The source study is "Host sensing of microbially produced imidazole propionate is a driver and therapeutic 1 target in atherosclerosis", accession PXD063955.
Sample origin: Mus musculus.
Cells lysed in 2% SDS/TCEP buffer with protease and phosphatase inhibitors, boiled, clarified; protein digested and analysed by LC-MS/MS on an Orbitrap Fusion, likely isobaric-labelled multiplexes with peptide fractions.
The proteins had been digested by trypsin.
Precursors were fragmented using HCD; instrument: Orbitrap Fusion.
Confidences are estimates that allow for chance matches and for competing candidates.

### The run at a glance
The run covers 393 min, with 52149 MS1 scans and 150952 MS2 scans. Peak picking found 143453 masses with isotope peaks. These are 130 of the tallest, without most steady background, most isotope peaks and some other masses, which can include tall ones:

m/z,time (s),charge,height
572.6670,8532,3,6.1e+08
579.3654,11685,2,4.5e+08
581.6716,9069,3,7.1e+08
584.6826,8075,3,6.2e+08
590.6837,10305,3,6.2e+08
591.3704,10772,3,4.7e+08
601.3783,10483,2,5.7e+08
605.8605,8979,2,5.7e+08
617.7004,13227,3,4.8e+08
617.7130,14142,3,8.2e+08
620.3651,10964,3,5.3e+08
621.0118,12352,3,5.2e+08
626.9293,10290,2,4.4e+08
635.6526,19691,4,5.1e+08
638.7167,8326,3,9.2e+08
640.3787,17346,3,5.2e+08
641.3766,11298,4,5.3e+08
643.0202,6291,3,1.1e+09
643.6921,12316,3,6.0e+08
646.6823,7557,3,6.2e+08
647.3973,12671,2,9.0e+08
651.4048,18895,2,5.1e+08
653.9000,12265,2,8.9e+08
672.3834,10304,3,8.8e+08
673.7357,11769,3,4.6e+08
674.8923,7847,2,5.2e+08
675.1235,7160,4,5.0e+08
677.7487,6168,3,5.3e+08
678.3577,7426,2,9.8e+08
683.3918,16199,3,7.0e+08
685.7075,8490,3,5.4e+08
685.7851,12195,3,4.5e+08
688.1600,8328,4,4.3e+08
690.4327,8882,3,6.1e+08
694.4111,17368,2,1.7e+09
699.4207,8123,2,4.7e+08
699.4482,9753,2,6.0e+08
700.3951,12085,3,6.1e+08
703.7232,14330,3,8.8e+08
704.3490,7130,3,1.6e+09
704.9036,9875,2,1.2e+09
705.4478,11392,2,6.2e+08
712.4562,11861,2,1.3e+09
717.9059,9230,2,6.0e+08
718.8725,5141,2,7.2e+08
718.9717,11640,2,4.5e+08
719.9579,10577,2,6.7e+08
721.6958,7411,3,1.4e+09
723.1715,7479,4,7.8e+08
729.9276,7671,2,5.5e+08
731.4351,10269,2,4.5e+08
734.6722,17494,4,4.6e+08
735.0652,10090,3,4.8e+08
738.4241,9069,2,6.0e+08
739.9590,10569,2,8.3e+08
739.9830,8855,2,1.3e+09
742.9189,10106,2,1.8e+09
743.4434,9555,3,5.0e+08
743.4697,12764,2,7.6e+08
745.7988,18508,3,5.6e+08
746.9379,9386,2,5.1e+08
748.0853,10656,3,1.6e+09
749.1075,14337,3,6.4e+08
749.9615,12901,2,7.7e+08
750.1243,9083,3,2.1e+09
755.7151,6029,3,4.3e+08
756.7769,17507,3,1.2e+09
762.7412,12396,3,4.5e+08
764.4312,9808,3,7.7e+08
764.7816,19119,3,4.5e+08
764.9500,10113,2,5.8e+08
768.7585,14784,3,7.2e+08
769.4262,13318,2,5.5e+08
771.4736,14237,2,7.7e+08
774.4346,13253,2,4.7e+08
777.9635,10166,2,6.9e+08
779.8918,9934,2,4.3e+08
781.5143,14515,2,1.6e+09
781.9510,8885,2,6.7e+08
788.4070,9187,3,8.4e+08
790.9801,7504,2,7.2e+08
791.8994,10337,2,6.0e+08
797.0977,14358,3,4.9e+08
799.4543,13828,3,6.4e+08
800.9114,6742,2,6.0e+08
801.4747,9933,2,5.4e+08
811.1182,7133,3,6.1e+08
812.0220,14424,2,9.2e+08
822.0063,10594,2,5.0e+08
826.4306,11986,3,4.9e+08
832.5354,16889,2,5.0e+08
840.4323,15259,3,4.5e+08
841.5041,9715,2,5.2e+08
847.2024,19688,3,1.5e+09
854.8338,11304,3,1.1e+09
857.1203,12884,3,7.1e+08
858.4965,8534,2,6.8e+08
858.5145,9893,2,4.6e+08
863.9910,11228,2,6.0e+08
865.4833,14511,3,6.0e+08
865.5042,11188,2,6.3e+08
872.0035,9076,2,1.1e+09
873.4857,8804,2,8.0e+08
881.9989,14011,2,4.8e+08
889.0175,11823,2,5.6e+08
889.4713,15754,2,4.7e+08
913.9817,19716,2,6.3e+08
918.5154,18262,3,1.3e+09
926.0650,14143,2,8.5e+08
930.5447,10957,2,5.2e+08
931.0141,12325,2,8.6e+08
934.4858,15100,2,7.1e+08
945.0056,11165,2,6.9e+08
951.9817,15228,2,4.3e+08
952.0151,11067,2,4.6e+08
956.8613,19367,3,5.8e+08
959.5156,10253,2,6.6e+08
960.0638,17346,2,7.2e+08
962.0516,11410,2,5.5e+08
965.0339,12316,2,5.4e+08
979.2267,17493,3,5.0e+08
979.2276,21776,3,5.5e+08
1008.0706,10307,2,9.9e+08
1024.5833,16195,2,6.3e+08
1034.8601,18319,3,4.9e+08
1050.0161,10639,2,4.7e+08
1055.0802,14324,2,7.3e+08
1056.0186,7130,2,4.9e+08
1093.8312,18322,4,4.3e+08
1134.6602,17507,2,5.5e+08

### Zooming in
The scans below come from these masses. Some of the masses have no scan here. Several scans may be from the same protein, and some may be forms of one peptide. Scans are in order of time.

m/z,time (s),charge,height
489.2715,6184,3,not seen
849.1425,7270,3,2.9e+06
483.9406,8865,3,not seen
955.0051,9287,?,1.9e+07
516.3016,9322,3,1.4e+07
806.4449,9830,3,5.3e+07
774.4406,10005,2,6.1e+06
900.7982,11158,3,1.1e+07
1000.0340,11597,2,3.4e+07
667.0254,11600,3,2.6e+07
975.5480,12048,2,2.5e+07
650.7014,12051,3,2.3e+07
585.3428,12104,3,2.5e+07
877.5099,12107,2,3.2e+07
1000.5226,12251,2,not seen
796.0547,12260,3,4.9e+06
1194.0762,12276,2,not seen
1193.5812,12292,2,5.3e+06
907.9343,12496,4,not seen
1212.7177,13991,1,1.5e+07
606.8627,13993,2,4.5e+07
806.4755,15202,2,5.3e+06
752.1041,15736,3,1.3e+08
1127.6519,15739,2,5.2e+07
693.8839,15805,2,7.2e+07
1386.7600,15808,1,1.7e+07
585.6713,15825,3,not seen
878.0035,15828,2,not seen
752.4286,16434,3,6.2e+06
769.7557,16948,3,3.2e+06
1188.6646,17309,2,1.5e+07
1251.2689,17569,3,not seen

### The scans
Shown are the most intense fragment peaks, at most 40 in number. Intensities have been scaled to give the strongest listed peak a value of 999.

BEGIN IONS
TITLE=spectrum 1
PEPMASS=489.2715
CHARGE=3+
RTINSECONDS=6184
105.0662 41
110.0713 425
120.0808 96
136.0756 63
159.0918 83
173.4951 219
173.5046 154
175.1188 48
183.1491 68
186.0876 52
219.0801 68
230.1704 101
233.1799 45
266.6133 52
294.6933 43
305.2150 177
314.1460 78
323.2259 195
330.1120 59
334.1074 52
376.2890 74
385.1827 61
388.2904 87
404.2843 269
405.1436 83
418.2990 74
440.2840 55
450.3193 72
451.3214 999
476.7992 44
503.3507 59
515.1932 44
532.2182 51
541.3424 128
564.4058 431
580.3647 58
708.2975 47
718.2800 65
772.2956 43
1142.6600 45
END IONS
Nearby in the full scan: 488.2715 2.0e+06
Matched peaks: y1 451.3214 | y2 564.4058 | whole tag 305.2150 | internal-AM[Oxidation]AD 405.1436 | b3 314.1460 | b7 718.2800 | b4 385.1827 | b2 186.0876 | internal-M[Oxidation]AD 334.1074 | b5 532.2182 | b5-NH3 515.1932 | b8-NH3 772.2956
Top hit: NAQAM[Oxidation]ADALLK[TMTpro]
Probability correct: 99%
Protein: Serine hydroxymethyltransferase, mitochondrial (Shmt2, Q9CZN7)

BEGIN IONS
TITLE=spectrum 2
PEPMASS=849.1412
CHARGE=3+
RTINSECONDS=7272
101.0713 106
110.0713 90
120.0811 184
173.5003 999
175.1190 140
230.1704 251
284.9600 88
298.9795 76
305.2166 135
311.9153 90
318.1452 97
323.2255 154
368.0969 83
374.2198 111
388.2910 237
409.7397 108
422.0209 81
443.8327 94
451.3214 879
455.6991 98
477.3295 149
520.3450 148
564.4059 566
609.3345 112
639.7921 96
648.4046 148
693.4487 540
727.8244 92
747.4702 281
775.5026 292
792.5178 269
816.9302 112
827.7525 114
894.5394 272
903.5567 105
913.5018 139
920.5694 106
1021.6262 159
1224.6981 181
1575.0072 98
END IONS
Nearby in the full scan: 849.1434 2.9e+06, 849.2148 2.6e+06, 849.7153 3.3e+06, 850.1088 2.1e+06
Matched peaks: y1 451.3214 | y2 564.4059 | y3 693.4487 | b4 747.4702 | b5 894.5394 | y4 792.5178 | imm(F) 120.0811 | b9 1224.6981 | y6 1021.6262 | b2 520.3450 | b3 648.4046 | whole tag 305.2166 | imm(Q) 101.0713 | y5 920.5694 | y5-NH3 903.5567
Top hit: K[TMTpro]SQVFSTAADGQTQVEIK[TMTpro]
Probability correct: 95%
Protein: Stress-70 protein, mitochondrial (Hspa9, P38647)

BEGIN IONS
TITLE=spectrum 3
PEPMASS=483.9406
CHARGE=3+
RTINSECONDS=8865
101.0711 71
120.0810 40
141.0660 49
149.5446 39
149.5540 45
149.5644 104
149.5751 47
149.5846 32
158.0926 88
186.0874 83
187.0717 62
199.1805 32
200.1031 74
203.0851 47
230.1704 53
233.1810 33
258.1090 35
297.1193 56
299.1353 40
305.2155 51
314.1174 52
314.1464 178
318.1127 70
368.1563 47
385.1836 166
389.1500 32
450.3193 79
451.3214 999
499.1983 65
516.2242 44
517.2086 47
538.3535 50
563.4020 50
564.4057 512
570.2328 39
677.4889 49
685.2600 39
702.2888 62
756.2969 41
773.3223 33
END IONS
Against scan 1, the neutral mass is about 15.99 Da lighter. Recurring here: scan 1's b2, b3, b4, y1 and y2. Moved by the same mass: that scan's b5 to 516.2242, b7 to 702.2888.
Matched peaks: y1 451.3214 | y2 564.4057 | b3 314.1464 | b4 385.1836 | a2 158.0926 | b2 186.0874 | internal-AQ 200.1031 | imm(Q) 101.0711 | internal-MAD 318.1127 | b5-NH3 499.1983 | internal-AD 187.0717 | b7 702.2888 | b3-NH3 297.1193 | whole tag 305.2155 | y3 677.4889 | internal-AM 203.0851 | b4-NH3 368.1563 | b5 516.2242 | b8-NH3 756.2969 | b6-NH3 570.2328 | b7-NH3 685.2600 | internal-ADA 258.1090 | b8 773.3223 | internal-AMAD 389.1500
Top hit: NAQAMADALLK[TMTpro]
Probability correct: 99%
Protein: Serine hydroxymethyltransferase, mitochondrial (Shmt2, Q9CZN7)

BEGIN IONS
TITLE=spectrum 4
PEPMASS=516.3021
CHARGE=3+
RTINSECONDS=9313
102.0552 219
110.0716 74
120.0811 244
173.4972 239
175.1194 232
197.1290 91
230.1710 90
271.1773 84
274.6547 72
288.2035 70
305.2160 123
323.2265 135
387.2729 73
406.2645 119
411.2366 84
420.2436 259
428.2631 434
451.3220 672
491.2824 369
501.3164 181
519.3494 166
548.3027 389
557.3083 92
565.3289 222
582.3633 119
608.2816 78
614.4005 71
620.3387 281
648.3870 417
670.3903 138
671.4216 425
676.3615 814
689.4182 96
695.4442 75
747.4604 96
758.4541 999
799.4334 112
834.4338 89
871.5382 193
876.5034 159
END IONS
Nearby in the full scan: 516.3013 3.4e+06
Matched peaks: y7 758.4541 | b4 676.3615 | y6 671.4216 | b3 548.3027 | b2 491.2824 | b1 420.2436 | y1 175.1194 | y8 871.5382 | y4 501.3164 | whole tag 305.2160 | y2-NH3 271.1773 | y3 387.2729 | y5 614.4005 | y2 288.2035
Top hit: [TMTpro]-DAGQISGLNVLR
Probability correct: 99%
Protein: Stress-70 protein, mitochondrial (Hspa9, P38647)
Likely co-fragmented peptide: [TMTpro]-TLEVEIEPGVR, 3+, precursor 515.97. Ions: y4 428.2631 | b2 519.3494 | y5 557.3083 | b3 648.3870 | y6 670.3903 | b4 747.4604 | y7 799.4334 | b5 876.5034

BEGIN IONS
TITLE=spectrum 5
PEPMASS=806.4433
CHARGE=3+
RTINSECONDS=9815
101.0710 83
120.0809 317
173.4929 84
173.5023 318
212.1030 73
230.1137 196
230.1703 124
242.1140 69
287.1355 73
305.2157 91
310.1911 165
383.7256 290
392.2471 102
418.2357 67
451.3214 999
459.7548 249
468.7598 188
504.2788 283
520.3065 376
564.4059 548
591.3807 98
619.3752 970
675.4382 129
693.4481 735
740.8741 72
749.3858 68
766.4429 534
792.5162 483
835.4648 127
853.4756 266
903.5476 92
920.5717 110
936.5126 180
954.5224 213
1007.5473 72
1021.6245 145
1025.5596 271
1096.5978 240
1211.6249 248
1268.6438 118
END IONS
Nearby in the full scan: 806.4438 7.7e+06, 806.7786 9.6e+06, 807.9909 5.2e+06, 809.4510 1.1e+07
Relative to scan 2, the neutral mass is about 128.09 Da lighter. Shared peaks include scan 2's y1, y2, y3, y4, y5 and y6. Moved by the same mass: that scan's b2 to 392.2471 (b1 here), b3 to 520.3065 (b2 here), b4 to 619.3752 (b3 here), b5 to 766.4429 (b4 here), b9 to 1096.5978 (b8 here).
Matched peaks: y1 451.3214 | b3 619.3752 | y3 693.4481 | y2 564.4059 | b4 766.4429 | y4 792.5162 | b2 520.3065 | imm(F) 120.0809 | b7 1025.5596 | b5 853.4756 | b9 1211.6249 | b8 1096.5978 | b6 954.5224 | internal-QT 230.1137 | b6-H2O 936.5126 | y6 1021.6245 | y3-H2O 675.4382 | b5-H2O 835.4648 | b10 1268.6438 | y5 920.5717 | b1 392.2471 | a3 591.3807 | y5-NH3 903.5476 | whole tag 305.2157 | imm(Q) 101.0710 | internal-QT-H2O 212.1030 | internal-GQT 287.1355 | b7-H2O 1007.5473
Top hit: [TMTpro]-SQVFSTAADGQTQVEIK[TMTpro]
Probability correct: 99%
Protein: Stress-70 protein, mitochondrial (Hspa9, P38647)

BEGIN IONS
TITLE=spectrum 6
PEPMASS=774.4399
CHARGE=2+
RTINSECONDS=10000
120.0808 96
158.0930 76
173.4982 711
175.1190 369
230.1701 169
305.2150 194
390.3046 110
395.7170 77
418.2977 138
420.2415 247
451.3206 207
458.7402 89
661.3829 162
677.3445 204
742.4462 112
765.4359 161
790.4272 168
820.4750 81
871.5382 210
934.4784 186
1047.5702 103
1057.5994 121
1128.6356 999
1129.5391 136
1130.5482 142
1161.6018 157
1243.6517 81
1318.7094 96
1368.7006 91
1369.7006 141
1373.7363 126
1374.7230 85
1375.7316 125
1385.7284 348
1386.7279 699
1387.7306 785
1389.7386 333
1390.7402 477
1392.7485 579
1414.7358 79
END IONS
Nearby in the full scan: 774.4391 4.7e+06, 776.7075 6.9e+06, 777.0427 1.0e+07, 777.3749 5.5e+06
Relative to scan 4, this peptide measures about 0.98 Da heavier. The peaks in common include that scan's b1, y1 and y8. Moved by the same mass: that scan's b4 to 677.3445.
Matched peaks: y11 1128.6356 | y1 175.1190 | b1 420.2415 | y8 871.5382 | b4 677.3445 | whole tag 305.2150 | b7 934.4784 | b5 790.4272 | precursor-H2O++ 765.4359 | b9 1161.6018 | y10 1057.5994 | b8 1047.5702 | b10-NH3 1243.6517 | y1-NH3 158.0930
Top hit: [TMTpro]-DAGQ[Deamidated]ISGLNVLR
Probability correct: 98%
Protein: Stress-70 protein, mitochondrial (Hspa9, P38647)

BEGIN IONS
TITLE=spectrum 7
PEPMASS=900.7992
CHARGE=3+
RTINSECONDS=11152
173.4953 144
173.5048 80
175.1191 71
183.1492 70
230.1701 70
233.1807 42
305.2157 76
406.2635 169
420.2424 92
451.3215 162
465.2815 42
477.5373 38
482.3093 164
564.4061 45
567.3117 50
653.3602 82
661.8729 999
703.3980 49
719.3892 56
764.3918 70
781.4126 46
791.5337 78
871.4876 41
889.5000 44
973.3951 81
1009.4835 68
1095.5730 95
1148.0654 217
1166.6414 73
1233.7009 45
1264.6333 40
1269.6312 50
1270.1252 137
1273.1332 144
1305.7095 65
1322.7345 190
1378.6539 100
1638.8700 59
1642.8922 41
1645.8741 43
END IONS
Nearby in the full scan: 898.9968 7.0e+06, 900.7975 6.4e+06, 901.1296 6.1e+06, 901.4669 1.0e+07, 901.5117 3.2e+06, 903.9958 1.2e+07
Matched peaks: y11++ 661.8729 | y20++ 1148.0654 | y11 1322.7345 | b1 406.2635 | y4 482.3093 | b10 1378.6539 | y9-NH3 1095.5730 | y11-NH3++ 653.3602 | whole tag 305.2157 | y1 175.1191 | y11-NH3 1305.7095 | y12++ 719.3892 | b4 703.3980 | y6-NH3 781.4126 | b6 889.5000 | y4-NH3 465.2815 | b6-H2O 871.4876
Top hit: [TMTpro]-TPEASVMNEDPISNLC[Carbamidomethyl]RPPLR
Probability correct: 90%
Protein: Torsin-1A-interacting protein 1 (Tor1aip1, Q921T2)

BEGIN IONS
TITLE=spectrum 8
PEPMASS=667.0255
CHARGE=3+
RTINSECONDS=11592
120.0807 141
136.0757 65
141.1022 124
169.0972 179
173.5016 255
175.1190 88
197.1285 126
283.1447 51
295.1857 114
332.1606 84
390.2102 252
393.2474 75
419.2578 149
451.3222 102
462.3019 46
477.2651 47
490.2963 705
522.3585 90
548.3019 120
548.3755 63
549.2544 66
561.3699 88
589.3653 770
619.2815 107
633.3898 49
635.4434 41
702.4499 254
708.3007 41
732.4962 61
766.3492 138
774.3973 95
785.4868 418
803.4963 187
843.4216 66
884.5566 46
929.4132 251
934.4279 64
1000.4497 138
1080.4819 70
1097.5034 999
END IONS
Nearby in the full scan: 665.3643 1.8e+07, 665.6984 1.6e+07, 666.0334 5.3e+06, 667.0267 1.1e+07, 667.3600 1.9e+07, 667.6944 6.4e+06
Matched peaks: y9 1097.5034 | b3 589.3653 | b2 490.2963 | b5-H2O 785.4868 | b4 702.4499 | y3 390.2102 | y7 929.4132 | b5 803.4963 | internal-PA 169.0972 | b1 419.2578 | imm(F) 120.0807 | y8 1000.4497 | y6 766.3492 | internal-VP 197.1285 | internal-PA-CO 141.1022 | y5 619.2815 | a3 561.3699 | y1 175.1190 | internal-PAY 332.1606 | y9-NH3 1080.4819 | y9++ 549.2544 | imm(Y) 136.0757 | a2 462.3019 | b6-H2O 884.5566 | internal-PAYFND 708.3007
Top hit: [TMTpro]-NAVITVPAYFNDSQR
Probability correct: 99%
Protein: Stress-70 protein, mitochondrial (Hspa9, P38647) (or a close relative)
Likely co-fragmented peptide: [TMTpro]-GDAPEC[Carbamidomethyl]FVSPLAK[TMTpro], 3+, precursor 667.03. Ions: y1 451.3222 | b2 477.2651 | y2 522.3585 | b3 548.3019 | y3 635.4434 | y4 732.4962 | b5 774.3973 | b6 934.4279

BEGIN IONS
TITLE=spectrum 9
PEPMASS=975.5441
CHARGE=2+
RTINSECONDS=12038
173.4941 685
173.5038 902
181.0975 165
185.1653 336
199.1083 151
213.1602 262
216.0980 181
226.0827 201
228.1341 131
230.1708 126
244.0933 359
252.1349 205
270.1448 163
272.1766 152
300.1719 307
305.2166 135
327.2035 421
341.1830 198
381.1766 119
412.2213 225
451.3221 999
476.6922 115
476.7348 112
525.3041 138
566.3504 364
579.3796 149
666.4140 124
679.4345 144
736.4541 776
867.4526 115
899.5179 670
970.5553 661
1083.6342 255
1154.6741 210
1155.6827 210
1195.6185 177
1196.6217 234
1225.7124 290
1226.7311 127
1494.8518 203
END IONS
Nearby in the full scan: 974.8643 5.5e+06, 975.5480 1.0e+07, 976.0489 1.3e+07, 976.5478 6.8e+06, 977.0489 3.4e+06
Matched peaks: y1 451.3221 | y4 736.4541 | y5 899.5179 | y6 970.5553 | b3 327.2035 | y2 566.3504 | internal-NE 244.0933 | a2 185.1653 | y9 1225.7124 | b2 213.1602 | y7 1083.6342 | internal-PTAAA 412.2213 | y8 1154.6741 | y8 iso1 1155.6827 | internal-PTA-H2O 252.1349 | y12 1494.8518 | internal-NE-H2O 226.0827 | internal-PTAA 341.1830 | internal-NE-CO 216.0980 | internal-PT-H2O 181.0975 | internal-PTA 270.1448 | internal-PT 199.1083 | y3 679.4345 | internal-PTAAAL 525.3041 | whole tag 305.2166 | internal-IN 228.1341 | b9 867.4526
Top hit: VINEPTAAALAYGLDK[TMTpro]
Probability correct: 99%
Protein: Stress-70 protein, mitochondrial (Hspa9, P38647)

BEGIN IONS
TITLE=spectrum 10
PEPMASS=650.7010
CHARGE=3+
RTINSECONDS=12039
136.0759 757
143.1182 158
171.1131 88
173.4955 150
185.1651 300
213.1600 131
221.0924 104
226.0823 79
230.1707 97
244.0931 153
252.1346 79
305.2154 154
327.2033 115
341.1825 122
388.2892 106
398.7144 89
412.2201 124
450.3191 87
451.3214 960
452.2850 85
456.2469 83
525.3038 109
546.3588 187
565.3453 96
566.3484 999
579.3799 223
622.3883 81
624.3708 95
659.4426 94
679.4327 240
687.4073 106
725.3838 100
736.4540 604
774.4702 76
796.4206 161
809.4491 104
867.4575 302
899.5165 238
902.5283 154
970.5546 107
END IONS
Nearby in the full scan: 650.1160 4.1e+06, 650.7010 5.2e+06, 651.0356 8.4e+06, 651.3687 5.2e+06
Same neutral mass as scan 9, at another charge and at about the same time. The peaks in common include that scan's b3, b9, y1, y2, y3, y4, y5 and y6.
Matched peaks: y2 566.3484 | y1 451.3214 | imm(Y) 136.0759 | y4 736.4540 | b9 867.4575 | a2 185.1651 | y3 679.4327 | y5 899.5165 | b8 796.4206 | internal-GL-CO 143.1182 | whole tag 305.2154 | internal-NE 244.0931 | b2 213.1600 | internal-PTAAA 412.2201 | internal-PTAA 341.1825 | b3 327.2033 | internal-PTAAAL 525.3038 | y6 970.5546 | internal-YG 221.0924 | b7 725.3838 | internal-GL 171.1131 | b4 456.2469 | internal-NE-H2O 226.0823
Top hit: VINEPTAAALAYGLDK[TMTpro]
Probability correct: 99%
Protein: Stress-70 protein, mitochondrial (Hspa9, P38647)

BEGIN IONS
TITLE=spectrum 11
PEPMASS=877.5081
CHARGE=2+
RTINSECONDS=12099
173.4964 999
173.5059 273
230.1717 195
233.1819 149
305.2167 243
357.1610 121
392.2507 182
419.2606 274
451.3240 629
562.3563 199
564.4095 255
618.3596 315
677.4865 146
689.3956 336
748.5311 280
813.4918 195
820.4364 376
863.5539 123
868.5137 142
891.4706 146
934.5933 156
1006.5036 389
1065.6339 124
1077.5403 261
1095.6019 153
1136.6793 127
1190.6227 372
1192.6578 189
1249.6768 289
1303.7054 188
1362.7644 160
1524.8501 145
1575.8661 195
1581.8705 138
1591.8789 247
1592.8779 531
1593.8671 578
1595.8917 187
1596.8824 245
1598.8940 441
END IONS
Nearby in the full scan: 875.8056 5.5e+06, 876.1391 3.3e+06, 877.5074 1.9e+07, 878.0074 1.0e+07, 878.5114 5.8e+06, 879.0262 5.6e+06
Relative to scan 3, the neutral mass is about 304.20 Da heavier. The peaks in common include that scan's y1, y2 and y3. Shifted by that mass: scan 3's b3 to 618.3596, b4 to 689.3956, b5 to 820.4364, b7 to 1006.5036, b8 to 1077.5403.
Matched peaks: y1 451.3240 | b7 1006.5036 | b5 820.4364 | b9 1190.6227 | b4 689.3956 | b3 618.3596 | y4 748.5311 | b1 419.2606 | b8 1077.5403 | y2 564.4095 | whole tag 305.2167 | b10 1303.7054 | y6 934.5933 | b6 891.4706 | y3 677.4865 | precursor-H2O++ 868.5137 | y8 1136.6793 | y7 1065.6339 | y5 863.5539
Top hit: [TMTpro]-NAQAMADALLK[TMTpro]
Probability correct: 99%
Protein: Serine hydroxymethyltransferase, mitochondrial (Shmt2, Q9CZN7)
Likely co-fragmented peptide: [TMTpro]-SLGPPGPPFNITPR, 2+, precursor 877.50. Ions: b3 562.3563 | y10 1095.6019 | y11 1192.6578 | y12 1249.6768 | y13 1362.7644

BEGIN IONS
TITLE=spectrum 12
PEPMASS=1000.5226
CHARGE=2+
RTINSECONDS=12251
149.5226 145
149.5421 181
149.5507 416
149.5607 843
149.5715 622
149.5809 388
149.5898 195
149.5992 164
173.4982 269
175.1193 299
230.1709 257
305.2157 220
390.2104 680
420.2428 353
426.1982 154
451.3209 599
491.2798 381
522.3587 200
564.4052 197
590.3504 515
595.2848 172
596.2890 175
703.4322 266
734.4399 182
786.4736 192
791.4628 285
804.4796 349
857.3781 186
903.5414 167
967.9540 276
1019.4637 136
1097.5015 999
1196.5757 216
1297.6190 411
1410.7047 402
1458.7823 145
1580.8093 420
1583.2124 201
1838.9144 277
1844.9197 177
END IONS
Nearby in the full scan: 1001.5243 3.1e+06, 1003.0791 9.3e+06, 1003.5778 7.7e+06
Relative to scan 8, this peptide measures about 0.98 Da heavier. Recurring here: that scan's y1, y3 and y9. Moved by the same mass: scan 8's b1 to 420.2428, b2 to 491.2798, b3 to 590.3504, b4 to 703.4322, b5 to 804.4796.
Matched peaks: y9 1097.5015 | y3 390.2104 | b3 590.3504 | y14 1580.8093 | y11 1297.6190 | y12 1410.7047 | b2 491.2798 | b1 420.2428 | b5 804.4796 | y1 175.1193 | b4 703.4322 | whole tag 305.2157 | y10 1196.5757 | b5-H2O 786.4736 | b6 903.5414
Top hit: [TMTpro]-N[Deamidated]AVITVPAYFNDSQR
Probability correct: 99%
Protein: Stress-70 protein, mitochondrial (Hspa9, P38647) (or a close relative)

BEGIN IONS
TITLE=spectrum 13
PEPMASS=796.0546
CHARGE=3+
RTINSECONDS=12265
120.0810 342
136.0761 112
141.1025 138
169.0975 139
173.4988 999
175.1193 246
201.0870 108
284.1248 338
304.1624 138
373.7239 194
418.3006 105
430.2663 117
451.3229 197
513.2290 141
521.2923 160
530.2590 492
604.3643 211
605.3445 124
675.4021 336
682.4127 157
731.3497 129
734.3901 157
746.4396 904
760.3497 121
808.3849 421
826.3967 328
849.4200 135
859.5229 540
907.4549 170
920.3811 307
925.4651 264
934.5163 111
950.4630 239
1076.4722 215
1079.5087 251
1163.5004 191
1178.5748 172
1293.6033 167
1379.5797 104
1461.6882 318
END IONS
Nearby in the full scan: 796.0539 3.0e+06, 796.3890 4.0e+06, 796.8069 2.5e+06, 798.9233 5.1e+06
Matched peaks: b5-H2O 808.3849 | internal-PAD 284.1248 | b5 826.3967 | y13 1461.6882 | b6 925.4651 | y9 1079.5087 | y1 175.1193 | y8 950.4630 | y10 1178.5748 | b6-H2O 907.4549 | y11 1293.6033 | b2 521.2923 | y6 734.3901 | y7 849.4200 | y13++ 731.3497 | y5 605.3445
Top hit: [TMTpro]-ESMSSVPADVETDESVLMR
Probability correct: 99%
Protein: Histone RNA hairpin-binding protein (Slbp, P97440)
Likely co-fragmented peptide: [TMTpro]-LGEAALFSESGVC[Carbamidomethyl]TEPEER, 3+, precursor 795.72. Ions: y2 304.1624 | y4 530.2590 | b3 604.3643 | b4 675.4021 | b5 746.4396 | y6 760.3497 | b6 859.5229 | y7 920.3811 | y9 1076.4722 | y10 1163.5004 | y12 1379.5797

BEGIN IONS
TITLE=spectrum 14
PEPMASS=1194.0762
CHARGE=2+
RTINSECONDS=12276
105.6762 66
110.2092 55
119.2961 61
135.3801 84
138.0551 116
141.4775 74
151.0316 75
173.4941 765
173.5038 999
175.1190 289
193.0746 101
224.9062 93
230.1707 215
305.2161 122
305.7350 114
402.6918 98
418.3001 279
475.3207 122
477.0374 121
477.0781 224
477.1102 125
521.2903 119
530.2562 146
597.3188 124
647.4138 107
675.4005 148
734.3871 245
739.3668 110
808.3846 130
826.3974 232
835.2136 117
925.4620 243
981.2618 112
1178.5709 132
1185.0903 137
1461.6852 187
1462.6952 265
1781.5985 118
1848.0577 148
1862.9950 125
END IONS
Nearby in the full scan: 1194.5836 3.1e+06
Matched peaks: y1 175.1190 | y13 iso1 1462.6952 | y6 734.3871 | b6 925.4620 | b5 826.3974 | y13 1461.6852 | y10 1178.5709 | b5-H2O 808.3846 | whole tag 305.2161 | b2 521.2903 | b4 739.3668
Top hit: [TMTpro]-ESMSSVPADVETDESVLMR as its M+1 isotope
Probability correct: 90%
Protein: Histone RNA hairpin-binding protein (Slbp, P97440)

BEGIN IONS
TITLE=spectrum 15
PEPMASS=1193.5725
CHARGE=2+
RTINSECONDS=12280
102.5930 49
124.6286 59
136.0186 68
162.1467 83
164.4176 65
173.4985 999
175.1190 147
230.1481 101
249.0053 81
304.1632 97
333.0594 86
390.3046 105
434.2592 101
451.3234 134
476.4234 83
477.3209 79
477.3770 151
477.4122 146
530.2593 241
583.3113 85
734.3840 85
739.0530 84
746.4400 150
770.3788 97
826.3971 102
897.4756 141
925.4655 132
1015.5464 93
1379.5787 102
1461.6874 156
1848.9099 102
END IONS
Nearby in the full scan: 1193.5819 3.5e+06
Same neutral mass as scan 13, in a different charge state and at about the same time. Shared peaks include that scan's b5, b6, y1, y6 and y13.
Matched peaks: y13 1461.6874 | y1 175.1190 | b6 925.4655 | b5 826.3971 | b1 434.2592 | y6 734.3840
Top hit: [TMTpro]-ESMSSVPADVETDESVLMR
Probability correct: 90%
Protein: Histone RNA hairpin-binding protein (Slbp, P97440)

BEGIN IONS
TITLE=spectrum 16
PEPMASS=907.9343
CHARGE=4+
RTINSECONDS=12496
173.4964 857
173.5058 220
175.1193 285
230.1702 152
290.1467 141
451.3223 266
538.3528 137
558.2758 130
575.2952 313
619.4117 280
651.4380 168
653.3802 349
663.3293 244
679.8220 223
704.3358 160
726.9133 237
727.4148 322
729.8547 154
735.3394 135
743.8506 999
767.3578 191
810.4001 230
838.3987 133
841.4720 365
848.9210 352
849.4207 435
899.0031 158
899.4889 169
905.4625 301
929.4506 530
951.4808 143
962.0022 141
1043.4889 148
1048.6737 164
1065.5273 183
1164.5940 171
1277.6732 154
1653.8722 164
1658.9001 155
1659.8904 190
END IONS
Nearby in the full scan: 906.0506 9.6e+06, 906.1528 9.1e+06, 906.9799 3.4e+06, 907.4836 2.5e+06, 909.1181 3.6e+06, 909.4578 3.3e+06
Matched peaks: b10++ 743.8506 | y7 929.4506 | b12++ iso1 849.4207 | b12++ 848.9210 | y4 575.2952 | b13++ 905.4625 | y1 175.1193 | b3 663.3293 | b4 810.4001 | b9++ 679.8220 | y5 704.3358 | y8 1043.4889 | b14++ 962.0022 | y2 290.1467 | b10-NH3++ 735.3394 | b7++ 558.2758
Top hit: [TMTpro]-DQDFPAHENQPLLLTSGC[Carbamidomethyl]QENPQEWVDR as its M+1 isotope
Probability correct: 98%
Protein: Torsin-1A-interacting protein 1 (Tor1aip1, Q921T2) (or a close relative)

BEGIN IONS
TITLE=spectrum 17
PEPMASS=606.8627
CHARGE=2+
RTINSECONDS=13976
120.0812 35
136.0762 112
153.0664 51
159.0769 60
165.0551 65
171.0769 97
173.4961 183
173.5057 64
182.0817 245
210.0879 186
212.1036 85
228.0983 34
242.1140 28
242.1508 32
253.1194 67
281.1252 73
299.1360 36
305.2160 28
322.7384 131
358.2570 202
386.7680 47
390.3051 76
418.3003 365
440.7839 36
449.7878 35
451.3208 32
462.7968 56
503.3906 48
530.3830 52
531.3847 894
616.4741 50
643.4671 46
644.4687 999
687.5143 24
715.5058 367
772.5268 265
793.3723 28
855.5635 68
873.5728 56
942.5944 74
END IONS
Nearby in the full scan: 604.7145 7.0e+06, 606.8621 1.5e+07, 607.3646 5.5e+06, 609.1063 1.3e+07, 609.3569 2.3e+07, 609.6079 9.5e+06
Matched peaks: b3 644.4687 | b2 531.3847 | b4 715.5058 | b1 418.3003 | b5 772.5268 | y1 182.0817 | imm(Y) 136.0762 | a1 390.3051 | b7-H2O 942.5944 | b6-H2O 855.5635 | y2 253.1194 | internal-GT 159.0769 | b6 873.5728 | a3 616.4741 | a2 503.3906 | internal-IAG 242.1508 | whole tag 305.2160 | a4 687.5143
Top hit: [TMTpro]-LIIAGTSAY
Probability correct: 99%
Protein: Serine hydroxymethyltransferase, mitochondrial (Shmt2, Q9CZN7)

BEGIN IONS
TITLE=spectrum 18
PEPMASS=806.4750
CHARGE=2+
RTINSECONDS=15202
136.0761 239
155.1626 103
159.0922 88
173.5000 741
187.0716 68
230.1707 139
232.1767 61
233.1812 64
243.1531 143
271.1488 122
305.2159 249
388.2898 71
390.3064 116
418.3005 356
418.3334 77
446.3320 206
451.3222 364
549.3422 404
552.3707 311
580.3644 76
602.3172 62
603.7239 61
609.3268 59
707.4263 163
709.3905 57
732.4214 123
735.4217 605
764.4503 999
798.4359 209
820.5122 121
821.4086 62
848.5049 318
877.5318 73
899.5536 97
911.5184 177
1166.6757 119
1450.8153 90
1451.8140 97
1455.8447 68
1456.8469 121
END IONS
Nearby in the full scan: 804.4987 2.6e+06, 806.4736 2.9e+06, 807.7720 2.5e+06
Matched peaks: y4 764.4503 | b3 735.4217 | b2 549.3422 | y1 451.3222 | b1 418.3005 | b4 848.5049 | y2 552.3707 | whole tag 305.2159 | a3 707.4263 | a4 820.5122 | a1 390.3064 | imm(W) 159.0922 | y5 877.5318
Top hit: [TMTpro]-LMWIPDTK[TMTpro]
Probability correct: 99%
Protein: DDB1- and CUL4-associated factor 7 (Dcaf7, P61963)

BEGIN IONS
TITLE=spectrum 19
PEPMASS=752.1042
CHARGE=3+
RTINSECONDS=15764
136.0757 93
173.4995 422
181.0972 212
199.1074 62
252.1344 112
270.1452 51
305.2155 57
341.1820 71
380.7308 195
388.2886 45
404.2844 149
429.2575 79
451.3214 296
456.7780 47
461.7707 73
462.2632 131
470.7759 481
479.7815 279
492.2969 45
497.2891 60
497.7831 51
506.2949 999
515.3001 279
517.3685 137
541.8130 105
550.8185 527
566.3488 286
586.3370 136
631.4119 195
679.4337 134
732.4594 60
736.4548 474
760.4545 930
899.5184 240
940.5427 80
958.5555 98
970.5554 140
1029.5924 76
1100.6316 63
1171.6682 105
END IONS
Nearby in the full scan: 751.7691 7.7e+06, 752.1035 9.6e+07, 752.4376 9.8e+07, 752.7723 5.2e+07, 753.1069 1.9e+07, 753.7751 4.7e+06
Against scan 10, the neutral mass is about 304.21 Da heavier. Recurring here: scan 10's y1, y2, y3, y4, y5 and y6. Moved by the same mass: that scan's b2 to 517.3685, b3 to 631.4119, b4 to 760.4545, b7 to 1029.5924, b8 to 1100.6316.
Matched peaks: b4 760.4545 | y4 736.4548 | y1 451.3214 | y2 566.3488 | y5 899.5184 | internal-PT-H2O 181.0972 | b3 631.4119 | b1 404.2844 | y6 970.5554 | b2 517.3685 | y3 679.4337 | internal-PTA-H2O 252.1344 | b9 1171.6682 | b6 958.5555 | imm(Y) 136.0757 | b6-H2O 940.5427 | b7 1029.5924 | internal-PTAA 341.1820 | b8 1100.6316 | internal-PT 199.1074 | a4 732.4594 | whole tag 305.2155 | internal-PTA 270.1452
Top hit: [TMTpro]-VINEPTAAALAYGLDK[TMTpro]
Probability correct: 99%
Protein: Stress-70 protein, mitochondrial (Hspa9, P38647)

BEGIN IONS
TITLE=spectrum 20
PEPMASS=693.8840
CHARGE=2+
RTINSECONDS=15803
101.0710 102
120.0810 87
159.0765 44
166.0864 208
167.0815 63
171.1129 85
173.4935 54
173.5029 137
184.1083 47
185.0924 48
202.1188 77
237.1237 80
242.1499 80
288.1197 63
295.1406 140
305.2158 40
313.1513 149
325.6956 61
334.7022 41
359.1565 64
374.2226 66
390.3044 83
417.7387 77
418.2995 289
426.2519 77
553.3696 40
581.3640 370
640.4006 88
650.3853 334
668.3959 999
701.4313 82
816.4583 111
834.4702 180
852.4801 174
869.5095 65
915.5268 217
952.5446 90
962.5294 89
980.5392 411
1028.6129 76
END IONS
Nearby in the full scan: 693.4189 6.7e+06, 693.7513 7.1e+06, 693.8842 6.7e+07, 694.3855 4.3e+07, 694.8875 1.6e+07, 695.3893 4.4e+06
Matched peaks: b3 668.3959 | b6 980.5392 | b2 581.3640 | b3-H2O 650.3853 | b1 418.2995 | y1 166.0864 | b5-H2O 834.4702 | b5 852.4801 | internal-PSQ 313.1513 | internal-PSQ-H2O 295.1406 | imm(Q) 101.0710 | a6 952.5446 | b6-H2O 962.5294 | a3 640.4006 | imm(F) 120.0810 | internal-IG 171.1129 | a1 390.3044 | internal-QI 242.1499 | y2 237.1237 | internal-SP-H2O 167.0815 | internal-SP 185.0924 | a2 553.3696 | whole tag 305.2158
Top hit: [TMTpro]-LYSPSQIGAF
Probability correct: 99%
Protein: Stress-70 protein, mitochondrial (Hspa9, P38647)

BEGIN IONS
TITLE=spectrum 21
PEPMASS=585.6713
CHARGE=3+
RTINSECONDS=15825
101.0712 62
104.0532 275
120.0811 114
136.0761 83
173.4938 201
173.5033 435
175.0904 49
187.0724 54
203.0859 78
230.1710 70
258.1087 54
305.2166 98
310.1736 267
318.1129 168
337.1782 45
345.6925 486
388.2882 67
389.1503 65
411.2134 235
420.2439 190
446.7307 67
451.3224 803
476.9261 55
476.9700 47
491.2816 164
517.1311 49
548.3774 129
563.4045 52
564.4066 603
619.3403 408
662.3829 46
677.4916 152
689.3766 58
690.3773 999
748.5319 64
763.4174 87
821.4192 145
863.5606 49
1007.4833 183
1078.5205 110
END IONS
Compared with scan 11, this peptide measures about 0.99 Da heavier. The peaks in common include that scan's y1, y2, y3, y4 and y5. Moved by the same mass: scan 11's b1 to 420.2439, b3 to 619.3403, b4 to 690.3773, b5 to 821.4192, b7 to 1007.4833.
Matched peaks: b4 690.3773 | y1 451.3224 | y2 564.4066 | b3 619.3403 | imm(M) 104.0532 | b1 420.2439 | b7 1007.4833 | internal-MAD 318.1129 | b2 491.2816 | y3 677.4916 | b5 821.4192 | b8 1078.5205 | whole tag 305.2166 | internal-AM 203.0859 | internal-AMAD 389.1503 | y4 748.5319 | imm(Q) 101.0712 | internal-AD 187.0724 | internal-ADA 258.1087 | internal-AM-CO 175.0904 | y5 863.5606 | a4 662.3829
Top hit: [TMTpro]-N[Deamidated]AQAMADALLK[TMTpro]
Probability correct: 99%
Protein: Serine hydroxymethyltransferase, mitochondrial (Shmt2, Q9CZN7)

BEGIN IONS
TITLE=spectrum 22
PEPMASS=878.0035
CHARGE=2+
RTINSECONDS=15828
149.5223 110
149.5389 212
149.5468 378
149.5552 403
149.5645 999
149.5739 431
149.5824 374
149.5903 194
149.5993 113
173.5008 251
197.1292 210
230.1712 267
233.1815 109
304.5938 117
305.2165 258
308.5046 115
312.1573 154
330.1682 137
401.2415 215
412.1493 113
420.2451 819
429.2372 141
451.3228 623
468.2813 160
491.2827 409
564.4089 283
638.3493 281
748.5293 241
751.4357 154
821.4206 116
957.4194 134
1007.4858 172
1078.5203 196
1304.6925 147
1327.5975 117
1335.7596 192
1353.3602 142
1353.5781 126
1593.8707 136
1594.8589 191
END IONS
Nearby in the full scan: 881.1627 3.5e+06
Same neutral mass as scan 21, in a different charge state and at about the same time. Recurring here: that scan's b1, b2, b5, b7, b8, y1, y2 and y4.
Matched peaks: b1 420.2451 | y1 451.3228 | b2 491.2827 | y2 564.4089 | whole tag 305.2165 | y4 748.5293 | b8 1078.5203 | y10 1335.7596 | b7 1007.4858 | b10 1304.6925 | b5 821.4206
Top hit: [TMTpro]-N[Deamidated]AQAMADALLK[TMTpro]
Probability correct: 99%
Protein: Serine hydroxymethyltransferase, mitochondrial (Shmt2, Q9CZN7)

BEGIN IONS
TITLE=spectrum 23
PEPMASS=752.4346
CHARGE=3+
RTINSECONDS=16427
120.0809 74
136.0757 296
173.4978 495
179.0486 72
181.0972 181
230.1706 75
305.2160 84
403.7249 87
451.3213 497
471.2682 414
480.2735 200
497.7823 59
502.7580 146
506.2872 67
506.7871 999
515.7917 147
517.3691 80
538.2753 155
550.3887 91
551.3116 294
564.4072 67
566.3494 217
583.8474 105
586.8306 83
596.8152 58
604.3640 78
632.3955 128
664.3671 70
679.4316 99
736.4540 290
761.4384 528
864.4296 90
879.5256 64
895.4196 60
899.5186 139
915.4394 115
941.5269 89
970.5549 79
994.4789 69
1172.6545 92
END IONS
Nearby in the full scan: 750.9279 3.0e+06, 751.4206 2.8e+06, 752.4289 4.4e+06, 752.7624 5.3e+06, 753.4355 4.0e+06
Relative to scan 19, the neutral mass is about 0.99 Da heavier. The peaks in common include scan 19's b2, y1, y2, y3, y4, y5 and y6. Shifted by that mass: scan 19's b3 to 632.3955, b4 to 761.4384, b9 to 1172.6545.
Matched peaks: b4 761.4384 | y1 451.3213 | imm(Y) 136.0757 | y4 736.4540 | y2 566.3494 | y5 899.5186 | b3 632.3955 | y3 679.4316 | b9 1172.6545 | b6-H2O 941.5269 | whole tag 305.2160 | b2 517.3691 | y6 970.5549
Top hit: [TMTpro]-VIN[Deamidated]EPTAAALAYGLDK[TMTpro]
Probability correct: 99%
Protein: Stress-70 protein, mitochondrial (Hspa9, P38647)

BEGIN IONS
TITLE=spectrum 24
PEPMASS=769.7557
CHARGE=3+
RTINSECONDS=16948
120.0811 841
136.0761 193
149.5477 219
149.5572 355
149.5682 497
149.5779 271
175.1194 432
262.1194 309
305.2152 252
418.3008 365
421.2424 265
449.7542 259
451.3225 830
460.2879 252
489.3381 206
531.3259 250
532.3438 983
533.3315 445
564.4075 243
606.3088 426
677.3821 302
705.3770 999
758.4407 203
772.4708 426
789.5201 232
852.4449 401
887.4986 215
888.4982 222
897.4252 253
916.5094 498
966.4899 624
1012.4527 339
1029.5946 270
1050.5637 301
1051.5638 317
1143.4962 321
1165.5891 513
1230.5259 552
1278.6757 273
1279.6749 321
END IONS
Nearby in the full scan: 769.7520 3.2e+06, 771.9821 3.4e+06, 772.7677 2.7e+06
Matched peaks: y10 1165.5891 | b6 916.5094 | b2 533.3315 | y1 175.1194 | y7 772.4708 | b1 418.3008 | y11 iso1 1279.6749 | y9 iso1 1051.5638 | y9 1050.5637 | y11 1278.6757 | b7 1029.5946 | y4 460.2879 | whole tag 305.2152 | y5 531.3259 | y8 iso1 888.4982 | y8 887.4986 | b4 758.4407 | imm(Y) 136.0761
Top hit: [TMTpro]-LN[Deamidated]PQTGLIDYDQLALTAR
Probability correct: 50%
Other candidates: [TMTpro]-LNPQ[Deamidated]TGLIDYDQLALTAR (prob. 50%)
Protein: Serine hydroxymethyltransferase, mitochondrial (Shmt2, Q9CZN7)

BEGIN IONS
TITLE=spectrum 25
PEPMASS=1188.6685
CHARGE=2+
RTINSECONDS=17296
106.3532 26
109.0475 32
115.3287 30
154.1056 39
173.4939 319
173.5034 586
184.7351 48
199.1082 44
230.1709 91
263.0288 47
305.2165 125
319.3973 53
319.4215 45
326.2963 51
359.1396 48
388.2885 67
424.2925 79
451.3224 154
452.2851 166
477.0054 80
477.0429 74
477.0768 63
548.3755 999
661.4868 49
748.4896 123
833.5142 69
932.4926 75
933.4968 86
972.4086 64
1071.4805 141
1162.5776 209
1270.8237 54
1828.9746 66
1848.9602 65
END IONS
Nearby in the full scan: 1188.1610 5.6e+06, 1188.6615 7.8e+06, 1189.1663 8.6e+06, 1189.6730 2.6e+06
Matched peaks: none made
Top hit: not identified

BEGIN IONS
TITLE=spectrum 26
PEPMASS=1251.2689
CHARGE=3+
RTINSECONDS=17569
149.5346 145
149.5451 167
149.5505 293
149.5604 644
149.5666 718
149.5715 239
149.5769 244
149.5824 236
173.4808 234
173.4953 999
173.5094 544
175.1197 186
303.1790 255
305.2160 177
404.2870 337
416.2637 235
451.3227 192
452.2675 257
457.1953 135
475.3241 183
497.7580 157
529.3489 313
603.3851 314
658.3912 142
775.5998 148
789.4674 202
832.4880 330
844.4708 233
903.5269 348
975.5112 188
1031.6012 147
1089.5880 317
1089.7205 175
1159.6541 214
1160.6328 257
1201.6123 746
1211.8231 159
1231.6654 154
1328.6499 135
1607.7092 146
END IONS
Matched peaks: y9 1201.6123 | b6 903.5269 | b1 404.2870 | b5 832.4880 | b8 1089.5880 | b3 603.3851 | y4 529.3489 | b9 1160.6328 | y2 303.1790 | y3 416.2637 | y6 844.4708 | y7 975.5112 | y1 175.1197 | b2 475.3241 | whole tag 305.2160 | b10 1231.6654 | y5 658.3912
Top hit: [TMTpro]-VAQTQAGEAAGGWTGQESLSDSDPEMWELLQR
Probability correct: 99%
Protein: Serine hydroxymethyltransferase, mitochondrial (Shmt2, Q9CZN7)

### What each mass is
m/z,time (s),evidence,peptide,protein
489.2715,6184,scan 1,NAQAM[Oxidation]ADALLK[TMTpro],Shmt2
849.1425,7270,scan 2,K[TMTpro]SQVFSTAADGQTQVEIK[TMTpro],Hspa9
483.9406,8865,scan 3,NAQAMADALLK[TMTpro],Shmt2
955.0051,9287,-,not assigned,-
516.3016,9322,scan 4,[TMTpro]-DAGQISGLNVLR,Hspa9
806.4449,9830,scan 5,[TMTpro]-SQVFSTAADGQTQVEIK[TMTpro],Hspa9
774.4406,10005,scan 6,[TMTpro]-DAGQ[Deamidated]ISGLNVLR,Hspa9
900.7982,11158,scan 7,[TMTpro]-TPEASVMNEDPISNLC[Carbamidomethyl]RPPLR,Tor1aip1
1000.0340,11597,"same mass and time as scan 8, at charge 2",[TMTpro]-NAVITVPAYFNDSQR,Hspa9 (or a close relative)
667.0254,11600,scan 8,[TMTpro]-NAVITVPAYFNDSQR,Hspa9 (or a close relative)
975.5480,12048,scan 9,VINEPTAAALAYGLDK[TMTpro],Hspa9
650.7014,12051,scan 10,VINEPTAAALAYGLDK[TMTpro],Hspa9
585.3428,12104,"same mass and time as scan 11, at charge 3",[TMTpro]-NAQAMADALLK[TMTpro],Shmt2
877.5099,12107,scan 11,[TMTpro]-NAQAMADALLK[TMTpro],Shmt2
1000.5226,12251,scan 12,[TMTpro]-N[Deamidated]AVITVPAYFNDSQR,Hspa9 (or a close relative)
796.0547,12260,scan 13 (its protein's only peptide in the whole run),[TMTpro]-ESMSSVPADVETDESVLMR,Slbp (rests on one peptide)
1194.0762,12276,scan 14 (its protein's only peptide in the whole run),[TMTpro]-ESMSSVPADVETDESVLMR as its M+1 isotope,Slbp (rests on one peptide)
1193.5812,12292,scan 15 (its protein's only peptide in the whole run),[TMTpro]-ESMSSVPADVETDESVLMR,Slbp (rests on one peptide)
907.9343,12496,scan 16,[TMTpro]-DQDFPAHENQPLLLTSGC[Carbamidomethyl]QENPQEWVDR as its M+1 isotope,Tor1aip1 (or a close relative)
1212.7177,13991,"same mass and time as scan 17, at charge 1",[TMTpro]-LIIAGTSAY,Shmt2
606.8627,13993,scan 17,[TMTpro]-LIIAGTSAY,Shmt2
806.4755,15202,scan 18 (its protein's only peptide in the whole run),[TMTpro]-LMWIPDTK[TMTpro],Dcaf7 (rests on one peptide)
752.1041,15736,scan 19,[TMTpro]-VINEPTAAALAYGLDK[TMTpro],Hspa9
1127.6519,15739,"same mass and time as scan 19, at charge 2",[TMTpro]-VINEPTAAALAYGLDK[TMTpro],Hspa9
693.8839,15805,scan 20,[TMTpro]-LYSPSQIGAF,Hspa9
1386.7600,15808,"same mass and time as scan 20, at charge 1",[TMTpro]-LYSPSQIGAF,Hspa9
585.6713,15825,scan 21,[TMTpro]-N[Deamidated]AQAMADALLK[TMTpro],Shmt2
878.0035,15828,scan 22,[TMTpro]-N[Deamidated]AQAMADALLK[TMTpro],Shmt2
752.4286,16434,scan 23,[TMTpro]-VIN[Deamidated]EPTAAALAYGLDK[TMTpro],Hspa9
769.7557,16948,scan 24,[TMTpro]-LN[Deamidated]PQTGLIDYDQLALTAR (site uncertain),Shmt2
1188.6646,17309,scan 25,not assigned,-
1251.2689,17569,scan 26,[TMTpro]-VAQTQAGEAAGGWTGQESLSDSDPEMWELLQR,Shmt2

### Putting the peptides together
- Scans 1, 3, 11, 17, 21, 22, 24 and 26: 4 peptides of Serine hydroxymethyltransferase, mitochondrial (Shmt2, Q9CZN7). These scans cover residues 31-62, 197-214, 220-228 and 357-367 of its 504 residues.
- Scans 2, 4, 5, 6, 8, 9, 10, 12, 19, 20 and 23: 6 peptides of Stress-70 protein, mitochondrial (Hspa9, P38647). These scans cover residues 160-169, 188-202, 207-234 and 468-485 of its 679 residues. 1 of the peptides could also come from a close relative.
- Scans 7 and 16: 2 peptides of Torsin-1A-interacting protein 1 (Tor1aip1, Q921T2). These scans cover residues 180-200 and 279-306 of its 595 residues. 1 of the peptides could also come from a close relative.